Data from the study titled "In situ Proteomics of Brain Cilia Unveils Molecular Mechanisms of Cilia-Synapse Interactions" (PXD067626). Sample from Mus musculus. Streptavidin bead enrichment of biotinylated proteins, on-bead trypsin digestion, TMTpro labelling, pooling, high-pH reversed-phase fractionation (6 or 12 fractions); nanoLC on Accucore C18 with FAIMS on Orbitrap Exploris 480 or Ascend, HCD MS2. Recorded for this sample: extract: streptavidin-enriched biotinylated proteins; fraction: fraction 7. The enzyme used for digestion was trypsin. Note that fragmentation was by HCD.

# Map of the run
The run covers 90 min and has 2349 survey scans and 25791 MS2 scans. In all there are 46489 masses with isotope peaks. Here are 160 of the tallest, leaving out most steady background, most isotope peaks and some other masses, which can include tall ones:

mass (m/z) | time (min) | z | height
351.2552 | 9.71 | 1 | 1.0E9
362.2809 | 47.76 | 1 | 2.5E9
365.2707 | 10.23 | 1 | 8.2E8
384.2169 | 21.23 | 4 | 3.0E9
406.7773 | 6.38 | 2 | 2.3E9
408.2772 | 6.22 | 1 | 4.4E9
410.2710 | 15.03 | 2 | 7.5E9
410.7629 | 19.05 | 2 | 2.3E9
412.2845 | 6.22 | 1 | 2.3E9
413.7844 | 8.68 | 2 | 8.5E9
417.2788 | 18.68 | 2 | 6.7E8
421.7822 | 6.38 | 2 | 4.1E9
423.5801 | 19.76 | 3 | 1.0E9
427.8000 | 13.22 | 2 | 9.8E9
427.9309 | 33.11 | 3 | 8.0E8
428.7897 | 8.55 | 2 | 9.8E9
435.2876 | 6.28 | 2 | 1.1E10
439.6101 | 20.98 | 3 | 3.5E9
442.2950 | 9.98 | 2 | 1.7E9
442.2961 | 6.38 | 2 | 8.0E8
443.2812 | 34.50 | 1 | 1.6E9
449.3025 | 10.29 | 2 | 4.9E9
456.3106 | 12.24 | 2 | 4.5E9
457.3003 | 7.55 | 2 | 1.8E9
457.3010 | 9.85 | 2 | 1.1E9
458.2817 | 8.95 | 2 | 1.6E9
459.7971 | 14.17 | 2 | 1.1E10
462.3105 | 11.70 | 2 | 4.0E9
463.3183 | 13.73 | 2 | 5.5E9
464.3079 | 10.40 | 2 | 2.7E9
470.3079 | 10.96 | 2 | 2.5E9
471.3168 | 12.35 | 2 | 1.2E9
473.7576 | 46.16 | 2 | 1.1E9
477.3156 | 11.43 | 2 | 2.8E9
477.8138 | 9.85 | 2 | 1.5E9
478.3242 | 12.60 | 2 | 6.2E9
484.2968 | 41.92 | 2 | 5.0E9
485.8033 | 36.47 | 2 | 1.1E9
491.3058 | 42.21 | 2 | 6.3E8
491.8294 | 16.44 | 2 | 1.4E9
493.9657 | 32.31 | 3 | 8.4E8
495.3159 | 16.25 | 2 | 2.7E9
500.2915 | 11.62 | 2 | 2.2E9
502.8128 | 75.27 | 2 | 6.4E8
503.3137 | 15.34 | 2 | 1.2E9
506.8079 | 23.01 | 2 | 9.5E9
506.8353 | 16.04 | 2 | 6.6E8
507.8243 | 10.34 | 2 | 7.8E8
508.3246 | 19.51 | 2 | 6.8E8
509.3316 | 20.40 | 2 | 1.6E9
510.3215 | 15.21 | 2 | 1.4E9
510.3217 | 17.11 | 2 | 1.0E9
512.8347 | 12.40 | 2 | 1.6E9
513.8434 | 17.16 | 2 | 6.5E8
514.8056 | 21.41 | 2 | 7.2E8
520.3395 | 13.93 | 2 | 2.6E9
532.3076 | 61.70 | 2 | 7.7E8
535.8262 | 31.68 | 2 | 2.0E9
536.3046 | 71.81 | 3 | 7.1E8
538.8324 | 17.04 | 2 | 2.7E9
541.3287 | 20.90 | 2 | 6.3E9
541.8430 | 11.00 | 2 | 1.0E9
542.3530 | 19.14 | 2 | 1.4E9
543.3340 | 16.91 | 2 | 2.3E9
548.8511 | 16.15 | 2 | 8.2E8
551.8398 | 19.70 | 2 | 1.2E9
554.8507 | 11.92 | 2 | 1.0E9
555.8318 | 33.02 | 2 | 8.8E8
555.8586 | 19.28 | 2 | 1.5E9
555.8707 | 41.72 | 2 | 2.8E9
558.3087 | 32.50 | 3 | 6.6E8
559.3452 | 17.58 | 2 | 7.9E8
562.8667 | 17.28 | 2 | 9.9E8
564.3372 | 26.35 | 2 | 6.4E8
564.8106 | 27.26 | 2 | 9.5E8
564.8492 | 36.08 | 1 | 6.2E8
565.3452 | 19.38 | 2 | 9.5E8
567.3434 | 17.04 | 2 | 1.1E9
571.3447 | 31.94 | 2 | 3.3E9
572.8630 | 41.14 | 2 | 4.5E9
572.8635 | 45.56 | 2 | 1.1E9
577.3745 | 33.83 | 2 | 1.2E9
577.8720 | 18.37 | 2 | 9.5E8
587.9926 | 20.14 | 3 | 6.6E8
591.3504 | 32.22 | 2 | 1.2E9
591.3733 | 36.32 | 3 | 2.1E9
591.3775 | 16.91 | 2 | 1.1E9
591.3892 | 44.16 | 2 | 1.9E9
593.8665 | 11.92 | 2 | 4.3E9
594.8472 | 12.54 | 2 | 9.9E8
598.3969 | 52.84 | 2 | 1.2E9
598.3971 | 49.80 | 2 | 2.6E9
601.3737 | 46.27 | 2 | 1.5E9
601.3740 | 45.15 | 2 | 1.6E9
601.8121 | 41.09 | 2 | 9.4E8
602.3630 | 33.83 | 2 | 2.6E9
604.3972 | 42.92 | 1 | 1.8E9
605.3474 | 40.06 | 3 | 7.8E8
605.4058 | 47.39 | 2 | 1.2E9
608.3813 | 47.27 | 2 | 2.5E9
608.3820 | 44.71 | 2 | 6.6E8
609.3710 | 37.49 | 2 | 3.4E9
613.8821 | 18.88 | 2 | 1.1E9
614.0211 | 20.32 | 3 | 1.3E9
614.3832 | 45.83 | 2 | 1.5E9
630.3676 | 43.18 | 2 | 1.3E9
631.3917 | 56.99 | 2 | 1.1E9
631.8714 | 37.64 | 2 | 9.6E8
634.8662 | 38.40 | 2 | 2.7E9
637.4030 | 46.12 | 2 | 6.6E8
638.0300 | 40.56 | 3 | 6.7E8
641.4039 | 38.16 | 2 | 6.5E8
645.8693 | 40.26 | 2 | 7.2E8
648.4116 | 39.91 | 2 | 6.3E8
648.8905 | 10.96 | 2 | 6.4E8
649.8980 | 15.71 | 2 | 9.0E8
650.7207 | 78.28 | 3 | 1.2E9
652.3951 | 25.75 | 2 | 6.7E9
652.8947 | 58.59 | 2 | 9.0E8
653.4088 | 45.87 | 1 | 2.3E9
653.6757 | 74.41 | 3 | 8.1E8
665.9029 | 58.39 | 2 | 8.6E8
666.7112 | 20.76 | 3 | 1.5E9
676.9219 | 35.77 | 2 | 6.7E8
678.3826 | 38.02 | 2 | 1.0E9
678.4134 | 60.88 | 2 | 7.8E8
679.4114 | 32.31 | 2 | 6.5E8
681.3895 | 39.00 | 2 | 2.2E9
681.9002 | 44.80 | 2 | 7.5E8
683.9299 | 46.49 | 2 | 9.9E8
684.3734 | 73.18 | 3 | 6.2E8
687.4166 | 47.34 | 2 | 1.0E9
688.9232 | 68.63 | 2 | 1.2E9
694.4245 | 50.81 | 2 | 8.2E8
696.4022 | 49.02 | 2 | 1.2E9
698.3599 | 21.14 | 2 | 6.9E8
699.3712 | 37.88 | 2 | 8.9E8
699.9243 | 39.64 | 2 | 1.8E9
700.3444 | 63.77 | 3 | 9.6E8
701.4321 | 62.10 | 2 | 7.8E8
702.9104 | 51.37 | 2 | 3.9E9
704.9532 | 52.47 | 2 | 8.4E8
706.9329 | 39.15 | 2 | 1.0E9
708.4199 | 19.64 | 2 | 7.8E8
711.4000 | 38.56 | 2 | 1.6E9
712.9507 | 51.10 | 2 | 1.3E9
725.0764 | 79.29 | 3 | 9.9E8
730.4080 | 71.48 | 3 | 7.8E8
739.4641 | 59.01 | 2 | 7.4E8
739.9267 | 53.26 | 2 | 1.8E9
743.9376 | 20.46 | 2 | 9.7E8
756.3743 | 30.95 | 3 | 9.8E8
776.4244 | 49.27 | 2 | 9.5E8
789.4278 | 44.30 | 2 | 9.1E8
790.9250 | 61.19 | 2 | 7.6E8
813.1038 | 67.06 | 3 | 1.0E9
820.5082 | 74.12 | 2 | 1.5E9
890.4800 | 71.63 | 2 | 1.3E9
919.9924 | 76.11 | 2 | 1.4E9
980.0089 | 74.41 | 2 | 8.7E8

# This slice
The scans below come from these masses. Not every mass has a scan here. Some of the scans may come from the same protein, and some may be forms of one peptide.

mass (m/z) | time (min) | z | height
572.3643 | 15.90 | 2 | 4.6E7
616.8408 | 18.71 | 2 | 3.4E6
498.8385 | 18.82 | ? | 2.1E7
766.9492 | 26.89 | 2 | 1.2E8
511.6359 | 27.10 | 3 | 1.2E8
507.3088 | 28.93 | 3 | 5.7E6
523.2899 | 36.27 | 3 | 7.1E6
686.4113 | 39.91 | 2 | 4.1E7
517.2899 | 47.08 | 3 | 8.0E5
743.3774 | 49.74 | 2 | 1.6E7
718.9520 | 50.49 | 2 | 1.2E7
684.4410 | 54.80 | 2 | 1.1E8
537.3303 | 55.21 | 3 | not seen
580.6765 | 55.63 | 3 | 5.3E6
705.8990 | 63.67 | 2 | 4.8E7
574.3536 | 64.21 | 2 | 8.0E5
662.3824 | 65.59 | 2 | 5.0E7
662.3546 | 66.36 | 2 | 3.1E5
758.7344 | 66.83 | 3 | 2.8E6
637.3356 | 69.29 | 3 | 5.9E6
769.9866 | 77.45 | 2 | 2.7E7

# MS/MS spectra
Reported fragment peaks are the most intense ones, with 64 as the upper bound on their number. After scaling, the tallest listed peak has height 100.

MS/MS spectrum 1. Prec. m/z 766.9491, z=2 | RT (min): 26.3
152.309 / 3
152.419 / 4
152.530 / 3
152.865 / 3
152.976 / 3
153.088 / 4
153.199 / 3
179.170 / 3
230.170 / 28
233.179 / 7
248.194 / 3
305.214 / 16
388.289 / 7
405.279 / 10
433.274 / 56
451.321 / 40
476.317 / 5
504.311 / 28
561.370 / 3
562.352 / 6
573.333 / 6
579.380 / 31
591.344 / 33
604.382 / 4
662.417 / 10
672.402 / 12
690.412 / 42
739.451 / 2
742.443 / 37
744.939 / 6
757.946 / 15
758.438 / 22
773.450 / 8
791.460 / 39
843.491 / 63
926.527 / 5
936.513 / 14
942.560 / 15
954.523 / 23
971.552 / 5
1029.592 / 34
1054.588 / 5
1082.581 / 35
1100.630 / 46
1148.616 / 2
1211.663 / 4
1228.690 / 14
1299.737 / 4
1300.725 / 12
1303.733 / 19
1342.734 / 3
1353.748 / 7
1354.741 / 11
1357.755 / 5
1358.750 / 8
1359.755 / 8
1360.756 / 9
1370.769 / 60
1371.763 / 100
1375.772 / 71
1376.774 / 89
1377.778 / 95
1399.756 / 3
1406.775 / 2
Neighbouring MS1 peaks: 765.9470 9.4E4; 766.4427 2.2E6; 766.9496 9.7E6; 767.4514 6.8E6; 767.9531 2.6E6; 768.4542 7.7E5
Putative peptide: (+304.21)-QASVTYQK(+304.21)
Assignment confidence: 99%
Source protein: Syndecan-3 (Sdc3, Q64519)
Assigned peaks: {"whole tag": 305.214, "a1": 405.279, "b1": 433.274, "y1": 451.321, "a2": 476.317, "b2": 504.311, "y2-H2O": 561.370, "y2-NH3": 562.352, "b3-H2O": 573.333, "y2": 579.380, "b3": 591.344, "a4": 662.417, "b4-H2O": 672.402, "b4": 690.412, "y3": 742.443, "precursor-H2O 2+": 757.946, "precursor-NH3 2+": 758.438, "b5-H2O": 773.450, "b5": 791.460, "y4": 843.491, "a6": 926.527, "b6-H2O": 936.513, "y5": 942.560, "b6": 954.523, "y6": 1029.592, "a7": 1054.588, "b7": 1082.581, "y7": 1100.630}

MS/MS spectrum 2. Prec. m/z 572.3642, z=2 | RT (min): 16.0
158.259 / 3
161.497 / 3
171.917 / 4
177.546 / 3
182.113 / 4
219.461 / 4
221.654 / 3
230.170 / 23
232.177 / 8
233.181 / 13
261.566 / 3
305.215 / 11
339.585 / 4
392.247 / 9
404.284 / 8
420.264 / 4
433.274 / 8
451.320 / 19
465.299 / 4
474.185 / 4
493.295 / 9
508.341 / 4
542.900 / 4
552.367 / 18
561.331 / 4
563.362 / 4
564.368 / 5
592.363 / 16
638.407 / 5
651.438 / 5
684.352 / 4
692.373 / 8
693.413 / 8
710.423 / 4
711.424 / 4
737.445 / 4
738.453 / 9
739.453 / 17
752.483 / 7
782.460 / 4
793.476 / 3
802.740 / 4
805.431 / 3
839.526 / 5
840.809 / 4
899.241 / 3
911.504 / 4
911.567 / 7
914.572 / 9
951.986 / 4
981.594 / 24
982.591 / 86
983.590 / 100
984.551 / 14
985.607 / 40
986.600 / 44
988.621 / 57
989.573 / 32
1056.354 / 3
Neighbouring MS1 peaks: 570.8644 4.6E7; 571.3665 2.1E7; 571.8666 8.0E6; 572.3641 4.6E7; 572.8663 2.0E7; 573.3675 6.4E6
Putative peptide: no peptide assigned

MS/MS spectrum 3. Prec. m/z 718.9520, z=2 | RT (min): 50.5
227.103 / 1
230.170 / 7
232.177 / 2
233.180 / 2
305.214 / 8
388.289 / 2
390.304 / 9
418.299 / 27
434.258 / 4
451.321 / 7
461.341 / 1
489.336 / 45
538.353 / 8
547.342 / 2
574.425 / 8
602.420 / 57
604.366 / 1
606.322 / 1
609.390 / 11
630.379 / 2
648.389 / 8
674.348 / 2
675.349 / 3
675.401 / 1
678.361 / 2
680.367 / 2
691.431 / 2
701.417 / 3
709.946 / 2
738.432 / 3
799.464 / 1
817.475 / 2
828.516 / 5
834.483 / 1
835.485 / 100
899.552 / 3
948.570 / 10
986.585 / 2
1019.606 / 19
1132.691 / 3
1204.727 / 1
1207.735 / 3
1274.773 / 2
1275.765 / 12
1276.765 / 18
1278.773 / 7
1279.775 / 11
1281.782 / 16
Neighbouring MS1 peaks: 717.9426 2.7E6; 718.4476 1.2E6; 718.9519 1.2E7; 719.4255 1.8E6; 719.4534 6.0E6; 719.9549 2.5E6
Putative peptide: (+304.21)-IAIPEASK(+304.21)
Assignment confidence: 99%
Source protein: Dynactin subunit 3 (Dctn3, Q9Z0Y1)
Assigned peaks: {"int. PE": 227.103, "whole tag": 305.214, "a1": 390.304, "b1": 418.299, "y1": 451.321, "a2": 461.341, "b2": 489.336, "y2": 538.353, "a3": 574.425, "b3": 602.420, "y3": 609.390, "precursor-H2O 2+": 709.946, "y4": 738.432, "y5-H2O": 817.475, "b5": 828.516, "y5": 835.485, "b6": 899.552, "y6": 948.570, "b7": 986.585, "y7": 1019.606}

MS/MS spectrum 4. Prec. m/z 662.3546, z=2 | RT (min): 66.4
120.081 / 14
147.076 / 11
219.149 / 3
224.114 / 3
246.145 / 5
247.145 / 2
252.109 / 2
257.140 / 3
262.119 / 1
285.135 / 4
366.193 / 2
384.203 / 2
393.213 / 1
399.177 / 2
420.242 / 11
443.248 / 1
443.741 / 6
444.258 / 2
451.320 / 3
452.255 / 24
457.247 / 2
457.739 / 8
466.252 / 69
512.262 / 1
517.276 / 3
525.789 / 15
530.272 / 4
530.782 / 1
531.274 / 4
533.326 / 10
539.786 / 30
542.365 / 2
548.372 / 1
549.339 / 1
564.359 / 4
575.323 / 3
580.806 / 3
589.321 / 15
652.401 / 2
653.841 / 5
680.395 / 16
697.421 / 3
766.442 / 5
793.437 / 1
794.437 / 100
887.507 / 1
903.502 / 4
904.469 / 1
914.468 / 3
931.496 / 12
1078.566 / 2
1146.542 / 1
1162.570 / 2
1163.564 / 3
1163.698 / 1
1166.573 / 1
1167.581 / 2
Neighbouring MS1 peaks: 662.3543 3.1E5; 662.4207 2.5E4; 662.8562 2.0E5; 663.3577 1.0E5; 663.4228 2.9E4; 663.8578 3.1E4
Putative peptide: (+304.21)-DIFNHFVQ
Assignment confidence: 99%
Source protein: Zinc finger FYVE domain-containing protein (Zfyve9, A2A8R0)
Assigned peaks: {"immonium F": 120.081, "y1": 147.076, "int. FV-CO": 219.149, "int. NH-CO": 224.114, "y2": 246.145, "int. FV": 247.145, "int. NH": 252.109, "int. HF-CO": 257.140, "int. FN": 262.119, "int. HF": 285.135, "int. HFV": 384.203, "y3": 393.213, "int. FNH": 399.177, "b1": 420.242, "b5-H2O 2+": 457.247, "b5-NH3 2+": 457.739, "b5 2+": 466.252, "y4-H2O": 512.262, "y4": 530.272, "b6-H2O 2+": 530.782, "b6-NH3 2+": 531.274, "b2": 533.326, "b6 2+": 539.786, "b7-NH3 2+": 580.806, "b7 2+": 589.321, "a3": 652.401, "precursor-NH3 2+": 653.841, "b3": 680.395, "a4": 766.442, "b4": 794.437, "a5": 903.502, "y7": 904.469, "b5-NH3": 914.468, "b5": 931.496, "b6": 1078.566}

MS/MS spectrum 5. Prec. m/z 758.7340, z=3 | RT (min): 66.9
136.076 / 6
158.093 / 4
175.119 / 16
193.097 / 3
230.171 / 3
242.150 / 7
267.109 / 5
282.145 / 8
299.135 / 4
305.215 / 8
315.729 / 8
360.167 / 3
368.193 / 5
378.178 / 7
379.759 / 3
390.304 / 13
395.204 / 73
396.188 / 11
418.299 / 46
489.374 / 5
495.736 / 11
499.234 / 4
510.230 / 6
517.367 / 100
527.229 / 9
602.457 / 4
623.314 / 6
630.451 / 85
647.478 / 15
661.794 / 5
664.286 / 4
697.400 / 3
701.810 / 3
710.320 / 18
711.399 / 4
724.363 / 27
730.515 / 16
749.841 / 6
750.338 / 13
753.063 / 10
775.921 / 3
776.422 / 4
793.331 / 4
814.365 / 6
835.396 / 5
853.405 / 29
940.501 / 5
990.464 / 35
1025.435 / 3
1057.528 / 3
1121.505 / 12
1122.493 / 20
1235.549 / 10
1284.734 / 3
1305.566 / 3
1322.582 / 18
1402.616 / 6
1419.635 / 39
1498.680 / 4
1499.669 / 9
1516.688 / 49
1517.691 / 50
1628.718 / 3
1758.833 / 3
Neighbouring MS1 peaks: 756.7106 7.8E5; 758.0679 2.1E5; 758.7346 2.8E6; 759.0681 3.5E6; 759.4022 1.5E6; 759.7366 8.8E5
Putative peptide: (+304.21)-LVLQPPSNMHETLDGYR
Assignment confidence: 99%
Source protein: Exocyst complex component 6B (Exoc6b, A6H5Z3)
Assigned peaks: {"immonium Y": 136.076, "y1-NH3": 158.093, "y1": 175.119, "int. LQ": 242.150, "int. HE": 267.109, "int. PPS": 282.145, "int. PSN": 299.135, "whole tag": 305.215, "y3-NH3": 378.178, "a1": 390.304, "y3": 395.204, "int. PPSN": 396.188, "b1": 418.299, "a2": 489.374, "y8 2+": 495.736, "y4": 510.230, "b2": 517.367, "int. PPSNM": 527.229, "a3": 602.457, "y5": 623.314, "b3": 630.451, "y11 2+": 661.794, "int. PPSNMH": 664.286, "y12-NH3 2+": 701.810, "y12 2+": 710.320, "b10 2+": 711.399, "y6": 724.363, "y13-H2O 2+": 749.841, "y13-NH3 2+": 750.338, "precursor-NH3 3+": 753.063, "b11 2+": 775.921, "b11 2+ isotope": 776.422, "y14-NH3 2+": 814.365, "y7-H2O": 835.396, "y7": 853.405, "b14 2+": 940.501, "y8": 990.464, "y9": 1121.505, "y10": 1235.549, "b9": 1284.734, "y11": 1322.582, "y12-NH3": 1402.616, "y12": 1419.635, "y13-H2O": 1498.680, "y13-NH3": 1499.669, "y13": 1516.688, "y13 isotope": 1517.691}

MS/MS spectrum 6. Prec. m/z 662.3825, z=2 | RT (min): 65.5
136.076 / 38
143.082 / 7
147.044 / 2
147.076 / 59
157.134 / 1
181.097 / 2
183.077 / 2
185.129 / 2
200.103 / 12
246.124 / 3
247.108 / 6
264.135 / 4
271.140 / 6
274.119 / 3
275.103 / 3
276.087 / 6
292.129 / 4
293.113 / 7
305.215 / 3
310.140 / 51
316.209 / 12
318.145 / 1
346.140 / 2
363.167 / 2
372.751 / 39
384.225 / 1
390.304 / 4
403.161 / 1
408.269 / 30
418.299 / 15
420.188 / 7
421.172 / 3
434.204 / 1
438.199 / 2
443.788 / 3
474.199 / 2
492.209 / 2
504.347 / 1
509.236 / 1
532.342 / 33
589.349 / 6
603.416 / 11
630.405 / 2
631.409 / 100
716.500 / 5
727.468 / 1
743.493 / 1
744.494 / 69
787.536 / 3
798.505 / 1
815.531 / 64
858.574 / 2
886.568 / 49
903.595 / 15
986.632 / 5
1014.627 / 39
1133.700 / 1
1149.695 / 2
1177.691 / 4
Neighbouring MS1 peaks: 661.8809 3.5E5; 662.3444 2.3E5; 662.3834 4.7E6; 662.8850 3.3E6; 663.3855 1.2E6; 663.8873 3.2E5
Putative peptide: (+304.21)-INVLAAQYQ
Assignment confidence: 99%
Source protein: Dynamin-1-like protein (Dnm1l, Q8K1M6)
Assigned peaks: {"immonium Y": 136.076, "int. AA": 143.082, "y1": 147.076, "int. LA-CO": 157.134, "int. LA": 185.129, "int. AQ": 200.103, "int. AAQ": 271.140, "y2-H2O": 292.129, "y2-NH3": 293.113, "whole tag": 305.215, "y2": 310.140, "int. AQY": 363.167, "int. LAAQ": 384.225, "a1": 390.304, "b1": 418.299, "y3-H2O": 420.188, "y3-NH3": 421.172, "int. AAQY": 434.204, "y3": 438.199, "y4-NH3": 492.209, "a2": 504.347, "y4": 509.236, "b2": 532.342, "a3": 603.416, "b3": 631.409, "a4": 716.500, "b4-NH3": 727.468, "b4": 744.494, "a5": 787.536, "b5-NH3": 798.505, "b5": 815.531, "a6": 858.574, "b6": 886.568, "a7": 986.632, "b7": 1014.627, "a8": 1149.695, "b8": 1177.691}

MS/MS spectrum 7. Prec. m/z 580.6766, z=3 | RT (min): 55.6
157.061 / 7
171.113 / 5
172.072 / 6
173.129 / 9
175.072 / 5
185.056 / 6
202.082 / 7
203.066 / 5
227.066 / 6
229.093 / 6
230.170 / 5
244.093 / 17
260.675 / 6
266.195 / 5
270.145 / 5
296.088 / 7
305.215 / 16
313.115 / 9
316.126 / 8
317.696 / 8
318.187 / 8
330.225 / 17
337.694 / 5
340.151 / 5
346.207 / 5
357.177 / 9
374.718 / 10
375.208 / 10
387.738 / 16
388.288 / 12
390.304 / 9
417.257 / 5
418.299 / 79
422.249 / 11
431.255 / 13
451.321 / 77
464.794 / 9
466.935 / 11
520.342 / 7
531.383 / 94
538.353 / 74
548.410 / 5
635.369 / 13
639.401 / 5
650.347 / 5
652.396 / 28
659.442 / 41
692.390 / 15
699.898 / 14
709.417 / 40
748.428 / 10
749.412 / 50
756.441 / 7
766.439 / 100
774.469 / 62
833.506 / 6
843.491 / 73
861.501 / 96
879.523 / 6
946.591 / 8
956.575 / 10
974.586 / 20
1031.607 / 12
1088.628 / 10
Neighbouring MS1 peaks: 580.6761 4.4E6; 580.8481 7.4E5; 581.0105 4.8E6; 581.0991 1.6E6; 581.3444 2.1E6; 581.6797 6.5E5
Putative peptide: (+304.21)-LLQDSLGGNSK(+304.21)
Assignment confidence: 99%
Source protein: Kinesin-like protein KIF3A (Kif3a, P28741)
Assigned peaks: {"int. LG": 171.113, "int. GN": 172.072, "int. DS-CO": 175.072, "int. DS-H2O": 185.056, "int. NS": 202.082, "int. DS": 203.066, "int. GGN": 229.093, "int. QD": 244.093, "y2-H2O 2+": 260.675, "whole tag": 305.215, "int. GGNS": 316.126, "y3-H2O 2+": 317.696, "y3-NH3 2+": 318.187, "y4-H2O 2+": 346.207, "int. LQD": 357.177, "y5-H2O 2+": 374.718, "y5-NH3 2+": 375.208, "a1": 390.304, "b1": 418.299, "y1": 451.321, "y2-H2O": 520.342, "b2": 531.383, "y2": 538.353, "y3-NH3": 635.369, "y3": 652.396, "b3": 659.442, "y4-NH3": 692.390, "y4": 709.417, "y5-H2O": 748.428, "y5-NH3": 749.412, "y5": 766.439, "b4": 774.469, "a5": 833.506, "b5-H2O": 843.491, "b5": 861.501, "y6": 879.523, "a6": 946.591, "b6-H2O": 956.575, "b6": 974.586, "b7": 1031.607, "b8": 1088.628}

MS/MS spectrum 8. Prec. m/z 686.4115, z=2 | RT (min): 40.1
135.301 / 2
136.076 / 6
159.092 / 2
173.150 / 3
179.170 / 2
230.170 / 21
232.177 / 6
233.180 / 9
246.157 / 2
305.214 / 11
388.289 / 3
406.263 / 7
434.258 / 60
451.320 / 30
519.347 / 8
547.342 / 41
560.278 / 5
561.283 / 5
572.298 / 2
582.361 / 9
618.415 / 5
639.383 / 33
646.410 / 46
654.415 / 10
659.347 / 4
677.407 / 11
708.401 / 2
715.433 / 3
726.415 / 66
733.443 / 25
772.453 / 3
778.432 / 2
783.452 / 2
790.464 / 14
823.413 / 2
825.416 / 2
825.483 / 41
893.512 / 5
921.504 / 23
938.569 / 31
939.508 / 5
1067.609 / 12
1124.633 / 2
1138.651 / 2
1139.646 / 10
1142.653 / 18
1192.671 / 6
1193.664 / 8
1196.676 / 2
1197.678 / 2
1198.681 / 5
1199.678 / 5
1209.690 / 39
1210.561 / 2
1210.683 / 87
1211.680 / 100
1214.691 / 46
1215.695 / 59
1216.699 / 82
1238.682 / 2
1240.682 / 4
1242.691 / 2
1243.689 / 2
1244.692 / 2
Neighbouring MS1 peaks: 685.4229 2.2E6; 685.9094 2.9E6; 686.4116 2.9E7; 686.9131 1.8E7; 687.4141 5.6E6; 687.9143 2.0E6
Putative peptide: (+304.21)-EIVSGMK(+304.21)
Assignment confidence: 99%
Source protein: Rho GDP-dissociation inhibitor 1 (Arhgdia, Q99PT1)
Assigned peaks: {"whole tag": 305.214, "a1": 406.263, "b1": 434.258, "y1": 451.320, "a2": 519.347, "b2": 547.342, "y2": 582.361, "a3": 618.415, "y3": 639.383, "b3": 646.410, "precursor-H2O 2+": 677.407, "y4-H2O": 708.401, "b4-H2O": 715.433, "y4": 726.415, "b4": 733.443, "b5-H2O": 772.453, "b5": 790.464, "y5": 825.483, "a6": 893.512, "b6": 921.504, "y6": 938.569}

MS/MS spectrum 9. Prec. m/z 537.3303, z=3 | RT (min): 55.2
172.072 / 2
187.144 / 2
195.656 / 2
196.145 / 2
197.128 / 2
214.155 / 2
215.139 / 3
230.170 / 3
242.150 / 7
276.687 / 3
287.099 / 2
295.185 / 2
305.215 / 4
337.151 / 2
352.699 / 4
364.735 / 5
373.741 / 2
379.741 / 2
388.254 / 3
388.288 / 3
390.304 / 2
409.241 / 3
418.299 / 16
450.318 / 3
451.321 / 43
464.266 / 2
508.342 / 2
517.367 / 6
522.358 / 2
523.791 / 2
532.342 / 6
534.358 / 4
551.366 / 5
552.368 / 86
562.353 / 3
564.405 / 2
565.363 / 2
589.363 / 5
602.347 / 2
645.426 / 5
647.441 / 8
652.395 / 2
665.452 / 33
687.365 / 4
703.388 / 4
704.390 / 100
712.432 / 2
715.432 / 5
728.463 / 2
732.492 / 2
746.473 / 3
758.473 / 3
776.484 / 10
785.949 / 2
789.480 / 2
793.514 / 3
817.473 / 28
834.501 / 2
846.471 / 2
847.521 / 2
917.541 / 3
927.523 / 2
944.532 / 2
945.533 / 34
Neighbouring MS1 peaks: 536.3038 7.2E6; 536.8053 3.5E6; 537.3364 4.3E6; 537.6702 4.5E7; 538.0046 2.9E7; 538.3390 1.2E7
Putative peptide: (+304.21)-INGDLQITK(+304.21)
Assignment confidence: 99%
Source protein: Galectin (Gm49486, E9QAC6)
Assigned peaks: {"int. NG": 172.072, "int. IT-CO": 187.144, "int. IT-H2O": 197.128, "int. LQ-CO": 214.155, "int. IT": 215.139, "int. LQ": 242.150, "y2 2+": 276.687, "int. NGD": 287.099, "whole tag": 305.215, "y4-H2O 2+": 388.254, "a1": 390.304, "b1": 418.299, "y1": 451.321, "b2": 532.342, "y2-H2O": 534.358, "y2": 552.368, "b3": 589.363, "y3-H2O": 647.441, "y3": 665.452, "b4-NH3": 687.365, "b4": 704.390, "y4-NH3": 776.484, "a5": 789.480, "y4": 793.514, "b5": 817.473, "a6": 917.541, "b6-H2O": 927.523, "b6": 945.533}

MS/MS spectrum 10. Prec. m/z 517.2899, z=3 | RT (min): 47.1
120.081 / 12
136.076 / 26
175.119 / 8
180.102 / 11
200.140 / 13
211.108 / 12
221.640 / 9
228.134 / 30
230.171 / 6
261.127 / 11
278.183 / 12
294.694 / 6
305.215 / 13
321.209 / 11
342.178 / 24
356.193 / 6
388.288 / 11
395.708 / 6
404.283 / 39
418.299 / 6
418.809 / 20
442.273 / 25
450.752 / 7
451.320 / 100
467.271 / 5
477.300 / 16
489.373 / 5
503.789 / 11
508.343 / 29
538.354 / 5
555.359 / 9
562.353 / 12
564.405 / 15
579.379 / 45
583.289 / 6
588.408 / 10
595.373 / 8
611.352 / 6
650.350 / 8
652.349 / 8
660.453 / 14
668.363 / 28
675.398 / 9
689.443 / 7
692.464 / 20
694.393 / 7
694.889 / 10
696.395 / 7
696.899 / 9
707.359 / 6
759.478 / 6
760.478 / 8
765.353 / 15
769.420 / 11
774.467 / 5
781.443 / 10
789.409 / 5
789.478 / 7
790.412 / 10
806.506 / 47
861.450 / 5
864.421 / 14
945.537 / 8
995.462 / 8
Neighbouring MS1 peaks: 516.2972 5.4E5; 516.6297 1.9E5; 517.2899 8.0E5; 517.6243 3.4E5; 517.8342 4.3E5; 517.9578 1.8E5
Putative peptide: (+304.21)-DFTITC(+57.02)GK(+304.21)
Assignment confidence: 75%
Other candidates: (+304.21)-VFTEGTC(+57.02)K(+304.21), probability 5%; other, probability 20%
Source protein: Zinc finger FYVE domain-containing protein (Zfyve9, A2A8R0), if the peptide is right
Assigned peaks, taking the likeliest candidate: {"immonium F": 120.081, "whole tag": 305.215, "y1": 451.320, "y2": 508.343, "b3-H2O": 650.350, "b3": 668.363, "y4": 769.420, "b4": 781.443}

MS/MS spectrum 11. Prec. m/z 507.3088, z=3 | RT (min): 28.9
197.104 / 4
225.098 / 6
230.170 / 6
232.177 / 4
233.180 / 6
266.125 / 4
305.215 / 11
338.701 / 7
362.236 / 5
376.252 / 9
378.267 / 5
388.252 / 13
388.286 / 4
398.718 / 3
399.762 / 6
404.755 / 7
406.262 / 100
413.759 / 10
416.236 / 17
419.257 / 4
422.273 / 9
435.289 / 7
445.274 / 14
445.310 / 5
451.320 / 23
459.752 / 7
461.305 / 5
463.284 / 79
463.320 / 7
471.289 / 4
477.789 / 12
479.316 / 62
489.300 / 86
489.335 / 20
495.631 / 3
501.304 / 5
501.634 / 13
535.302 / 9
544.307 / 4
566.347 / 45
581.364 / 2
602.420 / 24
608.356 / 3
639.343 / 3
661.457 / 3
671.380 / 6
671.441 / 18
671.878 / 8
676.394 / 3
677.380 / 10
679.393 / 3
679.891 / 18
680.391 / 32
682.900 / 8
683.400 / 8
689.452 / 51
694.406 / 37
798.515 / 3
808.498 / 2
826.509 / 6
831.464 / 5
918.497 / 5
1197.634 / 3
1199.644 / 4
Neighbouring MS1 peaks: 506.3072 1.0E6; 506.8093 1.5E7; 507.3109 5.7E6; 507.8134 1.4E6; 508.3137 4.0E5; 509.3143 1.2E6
Putative peptide: (+304.21)-ALLSHQDK(+304.21)
Assignment confidence: 99%
Source protein: E3 ubiquitin-protein ligase HERC2 (Herc2, Q4U2R1)
Assigned peaks: {"whole tag": 305.215, "y3-H2O 2+": 338.701, "b1": 376.252, "b5-H2O 2+": 404.755, "b5 2+": 413.759, "y4 2+": 416.236, "y1": 451.320, "y5 2+": 459.752, "b6 2+": 477.789, "b2": 489.335, "precursor-H2O 3+": 501.304, "precursor-NH3 3+": 501.634, "b7 2+": 535.302, "y2": 566.347, "b3": 602.420, "a4": 661.457, "b4-H2O": 671.441, "y3-H2O": 676.394, "y3-NH3": 677.380, "b4": 689.452, "y3": 694.406, "a5": 798.515, "b5-H2O": 808.498, "b5": 826.509, "y4": 831.464, "y5": 918.497}

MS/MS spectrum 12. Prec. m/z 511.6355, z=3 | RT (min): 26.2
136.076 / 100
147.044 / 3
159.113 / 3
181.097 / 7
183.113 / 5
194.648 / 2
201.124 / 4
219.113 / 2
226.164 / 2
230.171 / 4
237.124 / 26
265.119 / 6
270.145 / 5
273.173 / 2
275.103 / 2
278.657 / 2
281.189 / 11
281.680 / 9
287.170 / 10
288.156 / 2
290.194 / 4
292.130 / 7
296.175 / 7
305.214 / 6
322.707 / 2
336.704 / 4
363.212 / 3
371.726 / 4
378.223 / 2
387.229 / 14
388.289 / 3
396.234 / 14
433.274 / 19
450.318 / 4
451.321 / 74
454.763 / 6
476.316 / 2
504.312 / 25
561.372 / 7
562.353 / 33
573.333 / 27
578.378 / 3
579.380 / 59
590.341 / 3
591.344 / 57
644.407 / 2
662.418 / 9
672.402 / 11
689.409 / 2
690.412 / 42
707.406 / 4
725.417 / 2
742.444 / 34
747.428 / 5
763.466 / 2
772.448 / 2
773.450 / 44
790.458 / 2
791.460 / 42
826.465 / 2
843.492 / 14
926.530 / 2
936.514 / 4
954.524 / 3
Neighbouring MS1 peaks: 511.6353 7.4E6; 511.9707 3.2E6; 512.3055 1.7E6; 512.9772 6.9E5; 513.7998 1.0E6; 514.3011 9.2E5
The same neutral mass as scan 1, at another charge and at about the same time. Recurring here: that scan's b3, b4, b5, b6, y1, y2, y3 and y4.
Putative peptide: (+304.21)-QASVTYQK(+304.21)
Assignment confidence: 99%
Source protein: Syndecan-3 (Sdc3, Q64519)
Assigned peaks: {"immonium Y": 136.076, "int. VT-H2O": 183.113, "int. VT": 201.124, "y1 2+": 226.164, "int. TY-CO": 237.124, "int. TY": 265.119, "int. SVT-H2O": 270.145, "y2-NH3 2+": 281.680, "int. SVT": 288.156, "y2 2+": 290.194, "int. YQ": 292.130, "whole tag": 305.214, "y3-NH3 2+": 363.212, "y3 2+": 371.726, "b1": 433.274, "y1": 451.321, "a2": 476.316, "b2": 504.312, "y2-H2O": 561.372, "y2-NH3": 562.353, "b3-H2O": 573.333, "y2": 579.380, "b3": 591.344, "a4": 662.418, "b4-H2O": 672.402, "b4": 690.412, "y3-NH3": 725.417, "y3": 742.444, "a5": 763.466, "b5-H2O": 773.450, "b5": 791.460, "y4-NH3": 826.465, "y4": 843.492, "a6": 926.530, "b6-H2O": 936.514, "b6": 954.524}

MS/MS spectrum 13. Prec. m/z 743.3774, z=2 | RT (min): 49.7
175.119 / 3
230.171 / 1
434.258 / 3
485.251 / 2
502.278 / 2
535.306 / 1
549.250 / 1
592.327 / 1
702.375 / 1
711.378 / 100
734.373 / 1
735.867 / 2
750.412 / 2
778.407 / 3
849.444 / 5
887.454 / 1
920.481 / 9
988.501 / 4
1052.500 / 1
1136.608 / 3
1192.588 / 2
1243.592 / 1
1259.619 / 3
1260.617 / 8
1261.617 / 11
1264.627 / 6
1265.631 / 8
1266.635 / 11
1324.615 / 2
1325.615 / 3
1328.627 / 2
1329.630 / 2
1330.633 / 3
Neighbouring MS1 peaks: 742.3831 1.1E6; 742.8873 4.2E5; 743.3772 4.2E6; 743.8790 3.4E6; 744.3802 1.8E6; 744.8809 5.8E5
Putative peptide: (+304.21)-ETGWAAPFM(+15.99)R
Assignment confidence: 90%
Source protein: Synaptophysin (Syp, Q62277)
Assigned peaks: {"y1": 175.119, "b1": 434.258, "y4-CH4SO": 502.278, "b2": 535.306, "y4-NH3": 549.250, "b3": 592.327, "precursor-CH4SO 2+": 711.378, "precursor-H2O 2+": 734.373, "a4": 750.412, "b4": 778.407, "b5": 849.444, "y8-CH4SO": 887.454, "b6": 920.481, "y9-CH4SO": 988.501, "y9": 1052.500}

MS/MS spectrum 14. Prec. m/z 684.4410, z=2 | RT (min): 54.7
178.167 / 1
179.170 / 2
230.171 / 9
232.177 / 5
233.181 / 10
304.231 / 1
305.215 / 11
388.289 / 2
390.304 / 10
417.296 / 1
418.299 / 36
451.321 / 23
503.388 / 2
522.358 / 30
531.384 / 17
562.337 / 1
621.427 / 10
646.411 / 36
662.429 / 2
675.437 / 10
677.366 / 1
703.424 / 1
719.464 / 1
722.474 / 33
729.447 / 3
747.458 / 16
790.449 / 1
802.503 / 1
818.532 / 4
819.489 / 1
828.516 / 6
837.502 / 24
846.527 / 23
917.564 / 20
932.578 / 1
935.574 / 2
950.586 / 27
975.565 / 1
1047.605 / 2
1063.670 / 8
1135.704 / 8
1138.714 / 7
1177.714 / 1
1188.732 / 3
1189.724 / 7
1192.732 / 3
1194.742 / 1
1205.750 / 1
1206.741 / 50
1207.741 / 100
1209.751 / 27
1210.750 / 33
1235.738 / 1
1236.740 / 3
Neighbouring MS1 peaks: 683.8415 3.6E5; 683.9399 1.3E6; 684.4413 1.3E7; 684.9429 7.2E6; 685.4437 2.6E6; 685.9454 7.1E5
Putative peptide: (+304.21)-LIDTVAK(+304.21)
Assignment confidence: 99%
Source protein: Exocyst complex component 6B (Exoc6b, A6H5Z3)
Assigned peaks: {"whole tag": 305.215, "a1": 390.304, "b1": 418.299, "y1": 451.321, "a2": 503.388, "y2": 522.358, "b2": 531.384, "y3": 621.427, "b3": 646.411, "precursor-H2O 2+": 675.437, "a4": 719.464, "y4": 722.474, "b4-H2O": 729.447, "b4": 747.458, "a5": 818.532, "y5-H2O": 819.489, "b5-H2O": 828.516, "y5": 837.502, "b5": 846.527, "b6": 917.564, "y6-H2O": 932.578, "y6": 950.586}

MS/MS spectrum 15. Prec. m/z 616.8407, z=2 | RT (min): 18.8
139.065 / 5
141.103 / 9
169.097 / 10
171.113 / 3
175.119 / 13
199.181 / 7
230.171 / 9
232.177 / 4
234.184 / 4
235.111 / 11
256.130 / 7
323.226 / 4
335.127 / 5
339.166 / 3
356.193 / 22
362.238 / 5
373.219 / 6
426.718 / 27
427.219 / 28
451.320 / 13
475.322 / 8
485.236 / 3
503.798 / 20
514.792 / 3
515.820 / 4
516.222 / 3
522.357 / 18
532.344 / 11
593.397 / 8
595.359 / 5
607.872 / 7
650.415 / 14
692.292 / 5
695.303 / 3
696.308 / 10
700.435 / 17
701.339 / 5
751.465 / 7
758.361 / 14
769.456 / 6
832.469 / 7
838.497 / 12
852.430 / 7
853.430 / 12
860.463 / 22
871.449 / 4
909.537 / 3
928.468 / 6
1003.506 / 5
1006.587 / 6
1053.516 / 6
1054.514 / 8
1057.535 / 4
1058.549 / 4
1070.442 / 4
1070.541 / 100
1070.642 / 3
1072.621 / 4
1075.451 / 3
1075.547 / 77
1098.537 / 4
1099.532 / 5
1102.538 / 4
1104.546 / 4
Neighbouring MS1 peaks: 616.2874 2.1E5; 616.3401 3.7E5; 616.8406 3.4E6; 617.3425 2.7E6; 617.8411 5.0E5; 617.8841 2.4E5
Putative peptide: no reliable match

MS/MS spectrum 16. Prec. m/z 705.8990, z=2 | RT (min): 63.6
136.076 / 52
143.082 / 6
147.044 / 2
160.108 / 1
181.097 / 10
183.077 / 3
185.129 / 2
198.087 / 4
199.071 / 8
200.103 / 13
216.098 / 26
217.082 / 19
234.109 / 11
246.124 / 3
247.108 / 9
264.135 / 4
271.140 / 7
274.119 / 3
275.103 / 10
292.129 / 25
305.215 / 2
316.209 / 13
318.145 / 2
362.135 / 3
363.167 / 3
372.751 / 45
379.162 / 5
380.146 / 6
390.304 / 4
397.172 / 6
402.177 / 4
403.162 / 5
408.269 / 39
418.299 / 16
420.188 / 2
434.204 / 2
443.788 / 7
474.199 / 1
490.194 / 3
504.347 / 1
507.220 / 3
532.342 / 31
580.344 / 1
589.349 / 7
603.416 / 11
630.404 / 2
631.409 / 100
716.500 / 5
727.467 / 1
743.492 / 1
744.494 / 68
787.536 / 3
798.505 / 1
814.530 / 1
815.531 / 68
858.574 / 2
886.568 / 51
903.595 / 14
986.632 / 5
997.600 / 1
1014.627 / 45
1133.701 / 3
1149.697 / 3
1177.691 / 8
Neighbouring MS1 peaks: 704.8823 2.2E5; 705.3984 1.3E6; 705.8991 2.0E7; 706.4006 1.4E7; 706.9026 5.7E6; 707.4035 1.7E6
Against scan 6, this peptide measures about 87.03 Da heavier. The peaks in common include that scan's b1, b2, b3, b4, b5, b6, b7 and b8. Moved by the same mass: scan 6's y1 to 234.109 (y2 here), y2 to 397.172 (y3 here).
Putative peptide: (+304.21)-INVLAAQYQS
Assignment confidence: 99%
Source protein: Dynamin-1-like protein (Dnm1l, Q8K1M6)
Assigned peaks: {"immonium Y": 136.076, "int. AA": 143.082, "int. LA": 185.129, "int. AQ": 200.103, "y2-H2O": 216.098, "y2-NH3": 217.082, "y2": 234.109, "int. QY-CO": 264.135, "int. AAQ": 271.140, "int. QY": 292.129, "whole tag": 305.215, "int. AQY": 363.167, "y3-H2O": 379.162, "y3-NH3": 380.146, "a1": 390.304, "y3": 397.172, "b1": 418.299, "int. QYQ": 420.188, "int. AAQY": 434.204, "a2": 504.347, "y4-H2O": 507.220, "b2": 532.342, "a3": 603.416, "b3": 631.409, "a4": 716.500, "b4-NH3": 727.467, "b4": 744.494, "a5": 787.536, "b5-NH3": 798.505, "b5": 815.531, "a6": 858.574, "b6": 886.568, "a7": 986.632, "b7-NH3": 997.600, "b7": 1014.627, "a8": 1149.697, "b8": 1177.691}

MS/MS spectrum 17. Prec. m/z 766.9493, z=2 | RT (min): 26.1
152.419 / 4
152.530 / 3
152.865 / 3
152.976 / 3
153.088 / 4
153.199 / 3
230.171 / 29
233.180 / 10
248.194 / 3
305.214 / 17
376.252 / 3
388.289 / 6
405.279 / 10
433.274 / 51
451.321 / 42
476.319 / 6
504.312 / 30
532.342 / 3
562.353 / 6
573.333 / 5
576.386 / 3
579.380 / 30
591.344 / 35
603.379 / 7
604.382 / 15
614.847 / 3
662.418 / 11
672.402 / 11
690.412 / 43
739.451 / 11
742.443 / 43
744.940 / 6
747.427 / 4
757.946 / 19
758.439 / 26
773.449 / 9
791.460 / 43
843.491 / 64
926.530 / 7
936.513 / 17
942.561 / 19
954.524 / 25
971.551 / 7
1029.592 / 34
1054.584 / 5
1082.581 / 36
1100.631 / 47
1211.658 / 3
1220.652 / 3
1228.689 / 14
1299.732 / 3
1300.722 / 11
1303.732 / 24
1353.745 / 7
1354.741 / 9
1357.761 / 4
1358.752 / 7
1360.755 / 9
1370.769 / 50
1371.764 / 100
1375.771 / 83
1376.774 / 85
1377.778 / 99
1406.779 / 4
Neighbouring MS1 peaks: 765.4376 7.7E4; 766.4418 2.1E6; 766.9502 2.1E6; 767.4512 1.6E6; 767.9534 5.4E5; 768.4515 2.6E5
The same precursor as scan 1 and at about the same time. Shared peaks include that scan's b7, y1, y2, y3, y4, y5, y6 and y7.
Putative peptide: (+304.21)-QASVTYQK(+304.21)
Assignment confidence: 99%
Source protein: Syndecan-3 (Sdc3, Q64519)
Assigned peaks: {"whole tag": 305.214, "a1": 405.279, "b1": 433.274, "y1": 451.321, "a2": 476.319, "b2": 504.312, "y2-NH3": 562.353, "b3-H2O": 573.333, "y2": 579.380, "b3": 591.344, "a4": 662.418, "b4-H2O": 672.402, "b4": 690.412, "y3": 742.443, "precursor-H2O 2+": 757.946, "precursor-NH3 2+": 758.439, "b5-H2O": 773.449, "b5": 791.460, "y4": 843.491, "a6": 926.530, "b6-H2O": 936.513, "y5": 942.561, "b6": 954.524, "y6": 1029.592, "a7": 1054.584, "b7": 1082.581, "y7": 1100.631}

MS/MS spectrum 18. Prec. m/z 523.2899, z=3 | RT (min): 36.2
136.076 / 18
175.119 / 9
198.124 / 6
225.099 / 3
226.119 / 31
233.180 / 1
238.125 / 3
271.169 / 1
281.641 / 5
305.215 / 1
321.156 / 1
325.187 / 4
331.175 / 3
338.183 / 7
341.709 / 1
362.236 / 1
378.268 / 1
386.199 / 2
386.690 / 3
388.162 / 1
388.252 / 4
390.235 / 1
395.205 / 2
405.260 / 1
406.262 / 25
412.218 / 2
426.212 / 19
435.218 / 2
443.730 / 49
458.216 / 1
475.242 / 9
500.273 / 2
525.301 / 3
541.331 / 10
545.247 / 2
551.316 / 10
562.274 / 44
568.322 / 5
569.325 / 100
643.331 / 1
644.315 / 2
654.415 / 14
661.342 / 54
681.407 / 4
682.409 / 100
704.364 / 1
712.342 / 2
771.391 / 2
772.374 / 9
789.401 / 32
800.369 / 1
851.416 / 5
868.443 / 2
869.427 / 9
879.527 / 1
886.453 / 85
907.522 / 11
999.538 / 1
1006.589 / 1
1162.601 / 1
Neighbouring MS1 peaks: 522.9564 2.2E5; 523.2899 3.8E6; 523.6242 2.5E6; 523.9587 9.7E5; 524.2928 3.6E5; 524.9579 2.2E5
Putative peptide: (+304.21)-TYLPQVSHYR
Assignment confidence: 99%
Source protein: Exocyst complex component 6B (Exoc6b, A6H5Z3)
Assigned peaks: {"immonium Y": 136.076, "y1": 175.119, "int. PQ-CO": 198.124, "int. SH": 225.099, "int. PQ": 226.119, "y3 2+": 238.125, "y4 2+": 281.641, "whole tag": 305.215, "y2-NH3": 321.156, "int. PQV": 325.187, "y5 2+": 331.175, "y2": 338.183, "a1": 378.268, "y6-H2O 2+": 386.199, "y6-NH3 2+": 386.690, "int. SHY": 388.162, "y6 2+": 395.205, "b1": 406.262, "int. PQVS": 412.218, "y7-NH3 2+": 435.218, "y7 2+": 443.730, "y3-NH3": 458.216, "y3": 475.242, "y8 2+": 500.273, "a2": 541.331, "y4-NH3": 545.247, "b2-H2O": 551.316, "y4": 562.274, "b2": 569.325, "y5-H2O": 643.331, "y5-NH3": 644.315, "a3": 654.415, "y5": 661.342, "b3": 682.409, "int. PQVSHY": 712.342, "y6-H2O": 771.391, "y6-NH3": 772.374, "y6": 789.401, "y7-H2O": 868.443, "y7-NH3": 869.427, "a5": 879.527, "y7": 886.453, "b5": 907.522, "y8": 999.538, "b6": 1006.589, "y9": 1162.601}

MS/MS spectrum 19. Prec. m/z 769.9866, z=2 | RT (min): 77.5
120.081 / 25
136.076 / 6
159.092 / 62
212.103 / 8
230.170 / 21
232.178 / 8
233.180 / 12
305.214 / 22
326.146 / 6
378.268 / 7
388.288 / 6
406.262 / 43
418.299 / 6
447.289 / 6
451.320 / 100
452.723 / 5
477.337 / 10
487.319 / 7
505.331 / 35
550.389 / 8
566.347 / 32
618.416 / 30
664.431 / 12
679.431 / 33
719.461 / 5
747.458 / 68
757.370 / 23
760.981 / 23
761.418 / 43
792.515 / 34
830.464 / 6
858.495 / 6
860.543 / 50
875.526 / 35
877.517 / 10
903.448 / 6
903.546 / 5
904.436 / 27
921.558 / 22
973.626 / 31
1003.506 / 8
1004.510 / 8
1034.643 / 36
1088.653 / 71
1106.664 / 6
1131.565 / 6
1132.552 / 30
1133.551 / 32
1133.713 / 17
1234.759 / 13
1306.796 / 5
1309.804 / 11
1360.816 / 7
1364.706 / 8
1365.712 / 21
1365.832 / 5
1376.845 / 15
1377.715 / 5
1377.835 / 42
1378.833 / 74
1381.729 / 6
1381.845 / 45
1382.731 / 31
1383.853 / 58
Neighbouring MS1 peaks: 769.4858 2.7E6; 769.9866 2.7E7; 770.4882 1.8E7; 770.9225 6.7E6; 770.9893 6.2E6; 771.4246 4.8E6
Putative peptide: (+304.21)-TVLELLDK(+304.21)
Assignment confidence: 99%
Source protein: 14-3-3 protein theta (Ywhaq, P68254)
Assigned peaks: {"whole tag": 305.214, "a1": 378.268, "b1": 406.262, "y1": 451.320, "a2": 477.337, "b2-H2O": 487.319, "b2": 505.331, "y2": 566.347, "b3": 618.416, "y3": 679.431, "a4": 719.461, "b4": 747.458, "precursor-H2O 2+": 760.981, "y4": 792.515, "b5": 860.543, "y5-H2O": 903.546, "y5": 921.558, "b6": 973.626, "y6": 1034.643, "b7": 1088.653, "y7": 1133.713}

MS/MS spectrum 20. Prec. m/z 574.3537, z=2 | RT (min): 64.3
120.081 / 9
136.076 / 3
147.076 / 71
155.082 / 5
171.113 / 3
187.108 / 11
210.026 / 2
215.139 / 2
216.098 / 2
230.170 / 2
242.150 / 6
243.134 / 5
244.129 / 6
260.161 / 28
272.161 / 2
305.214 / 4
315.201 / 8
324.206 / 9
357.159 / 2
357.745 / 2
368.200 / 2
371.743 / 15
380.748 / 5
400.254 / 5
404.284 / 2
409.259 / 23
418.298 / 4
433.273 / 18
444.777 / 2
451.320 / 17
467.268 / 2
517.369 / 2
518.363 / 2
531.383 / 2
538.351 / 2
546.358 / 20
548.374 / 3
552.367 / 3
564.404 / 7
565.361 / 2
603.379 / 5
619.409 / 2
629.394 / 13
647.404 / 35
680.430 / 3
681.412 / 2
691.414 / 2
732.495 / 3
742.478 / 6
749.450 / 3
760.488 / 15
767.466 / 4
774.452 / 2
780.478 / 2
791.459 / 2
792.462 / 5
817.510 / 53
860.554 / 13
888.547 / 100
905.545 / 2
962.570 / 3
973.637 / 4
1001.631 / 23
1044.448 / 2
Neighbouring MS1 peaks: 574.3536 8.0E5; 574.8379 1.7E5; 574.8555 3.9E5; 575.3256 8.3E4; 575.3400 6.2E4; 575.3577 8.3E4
Putative peptide: (+304.21)-QLTLGALQ
Assignment confidence: 99%
Source protein: Exocyst complex component 6B (Exoc6b, A6H5Z3)
Assigned peaks: {"y1": 147.076, "int. LG": 171.113, "int. LT": 215.139, "y2-H2O": 242.150, "y2-NH3": 243.134, "y2": 260.161, "int. TLG": 272.161, "whole tag": 305.214, "b1": 433.273, "a2": 518.363, "b2": 546.358, "a3": 619.409, "b3-H2O": 629.394, "b3": 647.404, "a4": 732.495, "b4-H2O": 742.478, "b4": 760.488, "b5": 817.510, "a6": 860.554, "b6": 888.547, "a7": 973.637, "b7": 1001.631}

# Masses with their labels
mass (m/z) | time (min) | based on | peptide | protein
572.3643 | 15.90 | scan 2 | unknown | -
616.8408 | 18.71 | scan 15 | unknown | -
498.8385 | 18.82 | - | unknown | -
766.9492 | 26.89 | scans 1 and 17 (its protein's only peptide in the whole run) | (+304.21)-QASVTYQK(+304.21) | Sdc3 (rests on one peptide)
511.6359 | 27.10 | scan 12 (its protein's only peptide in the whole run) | (+304.21)-QASVTYQK(+304.21) | Sdc3 (rests on one peptide)
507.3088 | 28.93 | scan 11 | (+304.21)-ALLSHQDK(+304.21) | Herc2
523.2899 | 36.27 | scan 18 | (+304.21)-TYLPQVSHYR | Exoc6b
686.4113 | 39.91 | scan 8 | (+304.21)-EIVSGMK(+304.21) | Arhgdia
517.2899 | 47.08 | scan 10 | (+304.21)-DFTITC(+57.02)GK(+304.21) (uncertain) | Zfyve9, if the peptide is right
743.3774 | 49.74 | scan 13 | (+304.21)-ETGWAAPFM(+15.99)R | Syp
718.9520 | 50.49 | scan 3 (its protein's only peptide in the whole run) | (+304.21)-IAIPEASK(+304.21) | Dctn3 (rests on one peptide)
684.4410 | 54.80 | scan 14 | (+304.21)-LIDTVAK(+304.21) | Exoc6b
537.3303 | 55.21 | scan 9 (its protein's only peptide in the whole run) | (+304.21)-INGDLQITK(+304.21) | Galectin (E9QAC6) (rests on one peptide)
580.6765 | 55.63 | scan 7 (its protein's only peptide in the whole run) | (+304.21)-LLQDSLGGNSK(+304.21) | Kif3a (rests on one peptide)
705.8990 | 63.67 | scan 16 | (+304.21)-INVLAAQYQS | Dnm1l
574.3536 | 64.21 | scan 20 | (+304.21)-QLTLGALQ | Exoc6b
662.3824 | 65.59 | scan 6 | (+304.21)-INVLAAQYQ | Dnm1l
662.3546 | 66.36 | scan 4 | (+304.21)-DIFNHFVQ | Zfyve9
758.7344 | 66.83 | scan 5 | (+304.21)-LVLQPPSNMHETLDGYR | Exoc6b
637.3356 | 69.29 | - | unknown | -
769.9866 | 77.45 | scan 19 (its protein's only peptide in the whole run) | (+304.21)-TVLELLDK(+304.21) | Ywhaq (rests on one peptide)

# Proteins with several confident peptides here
- Scans 5, 14, 18 and 20: 4 peptides of Exocyst complex component 6B (Exoc6b, A6H5Z3). These scans cover residues 168-177, 324-340, 689-696 and 793-799 of its 810 residues.
- Scans 6 and 16: 2 peptides of Dynamin-1-like protein (Dnm1l, Q8K1M6). These scans cover residues 308-317 of its 736 residues.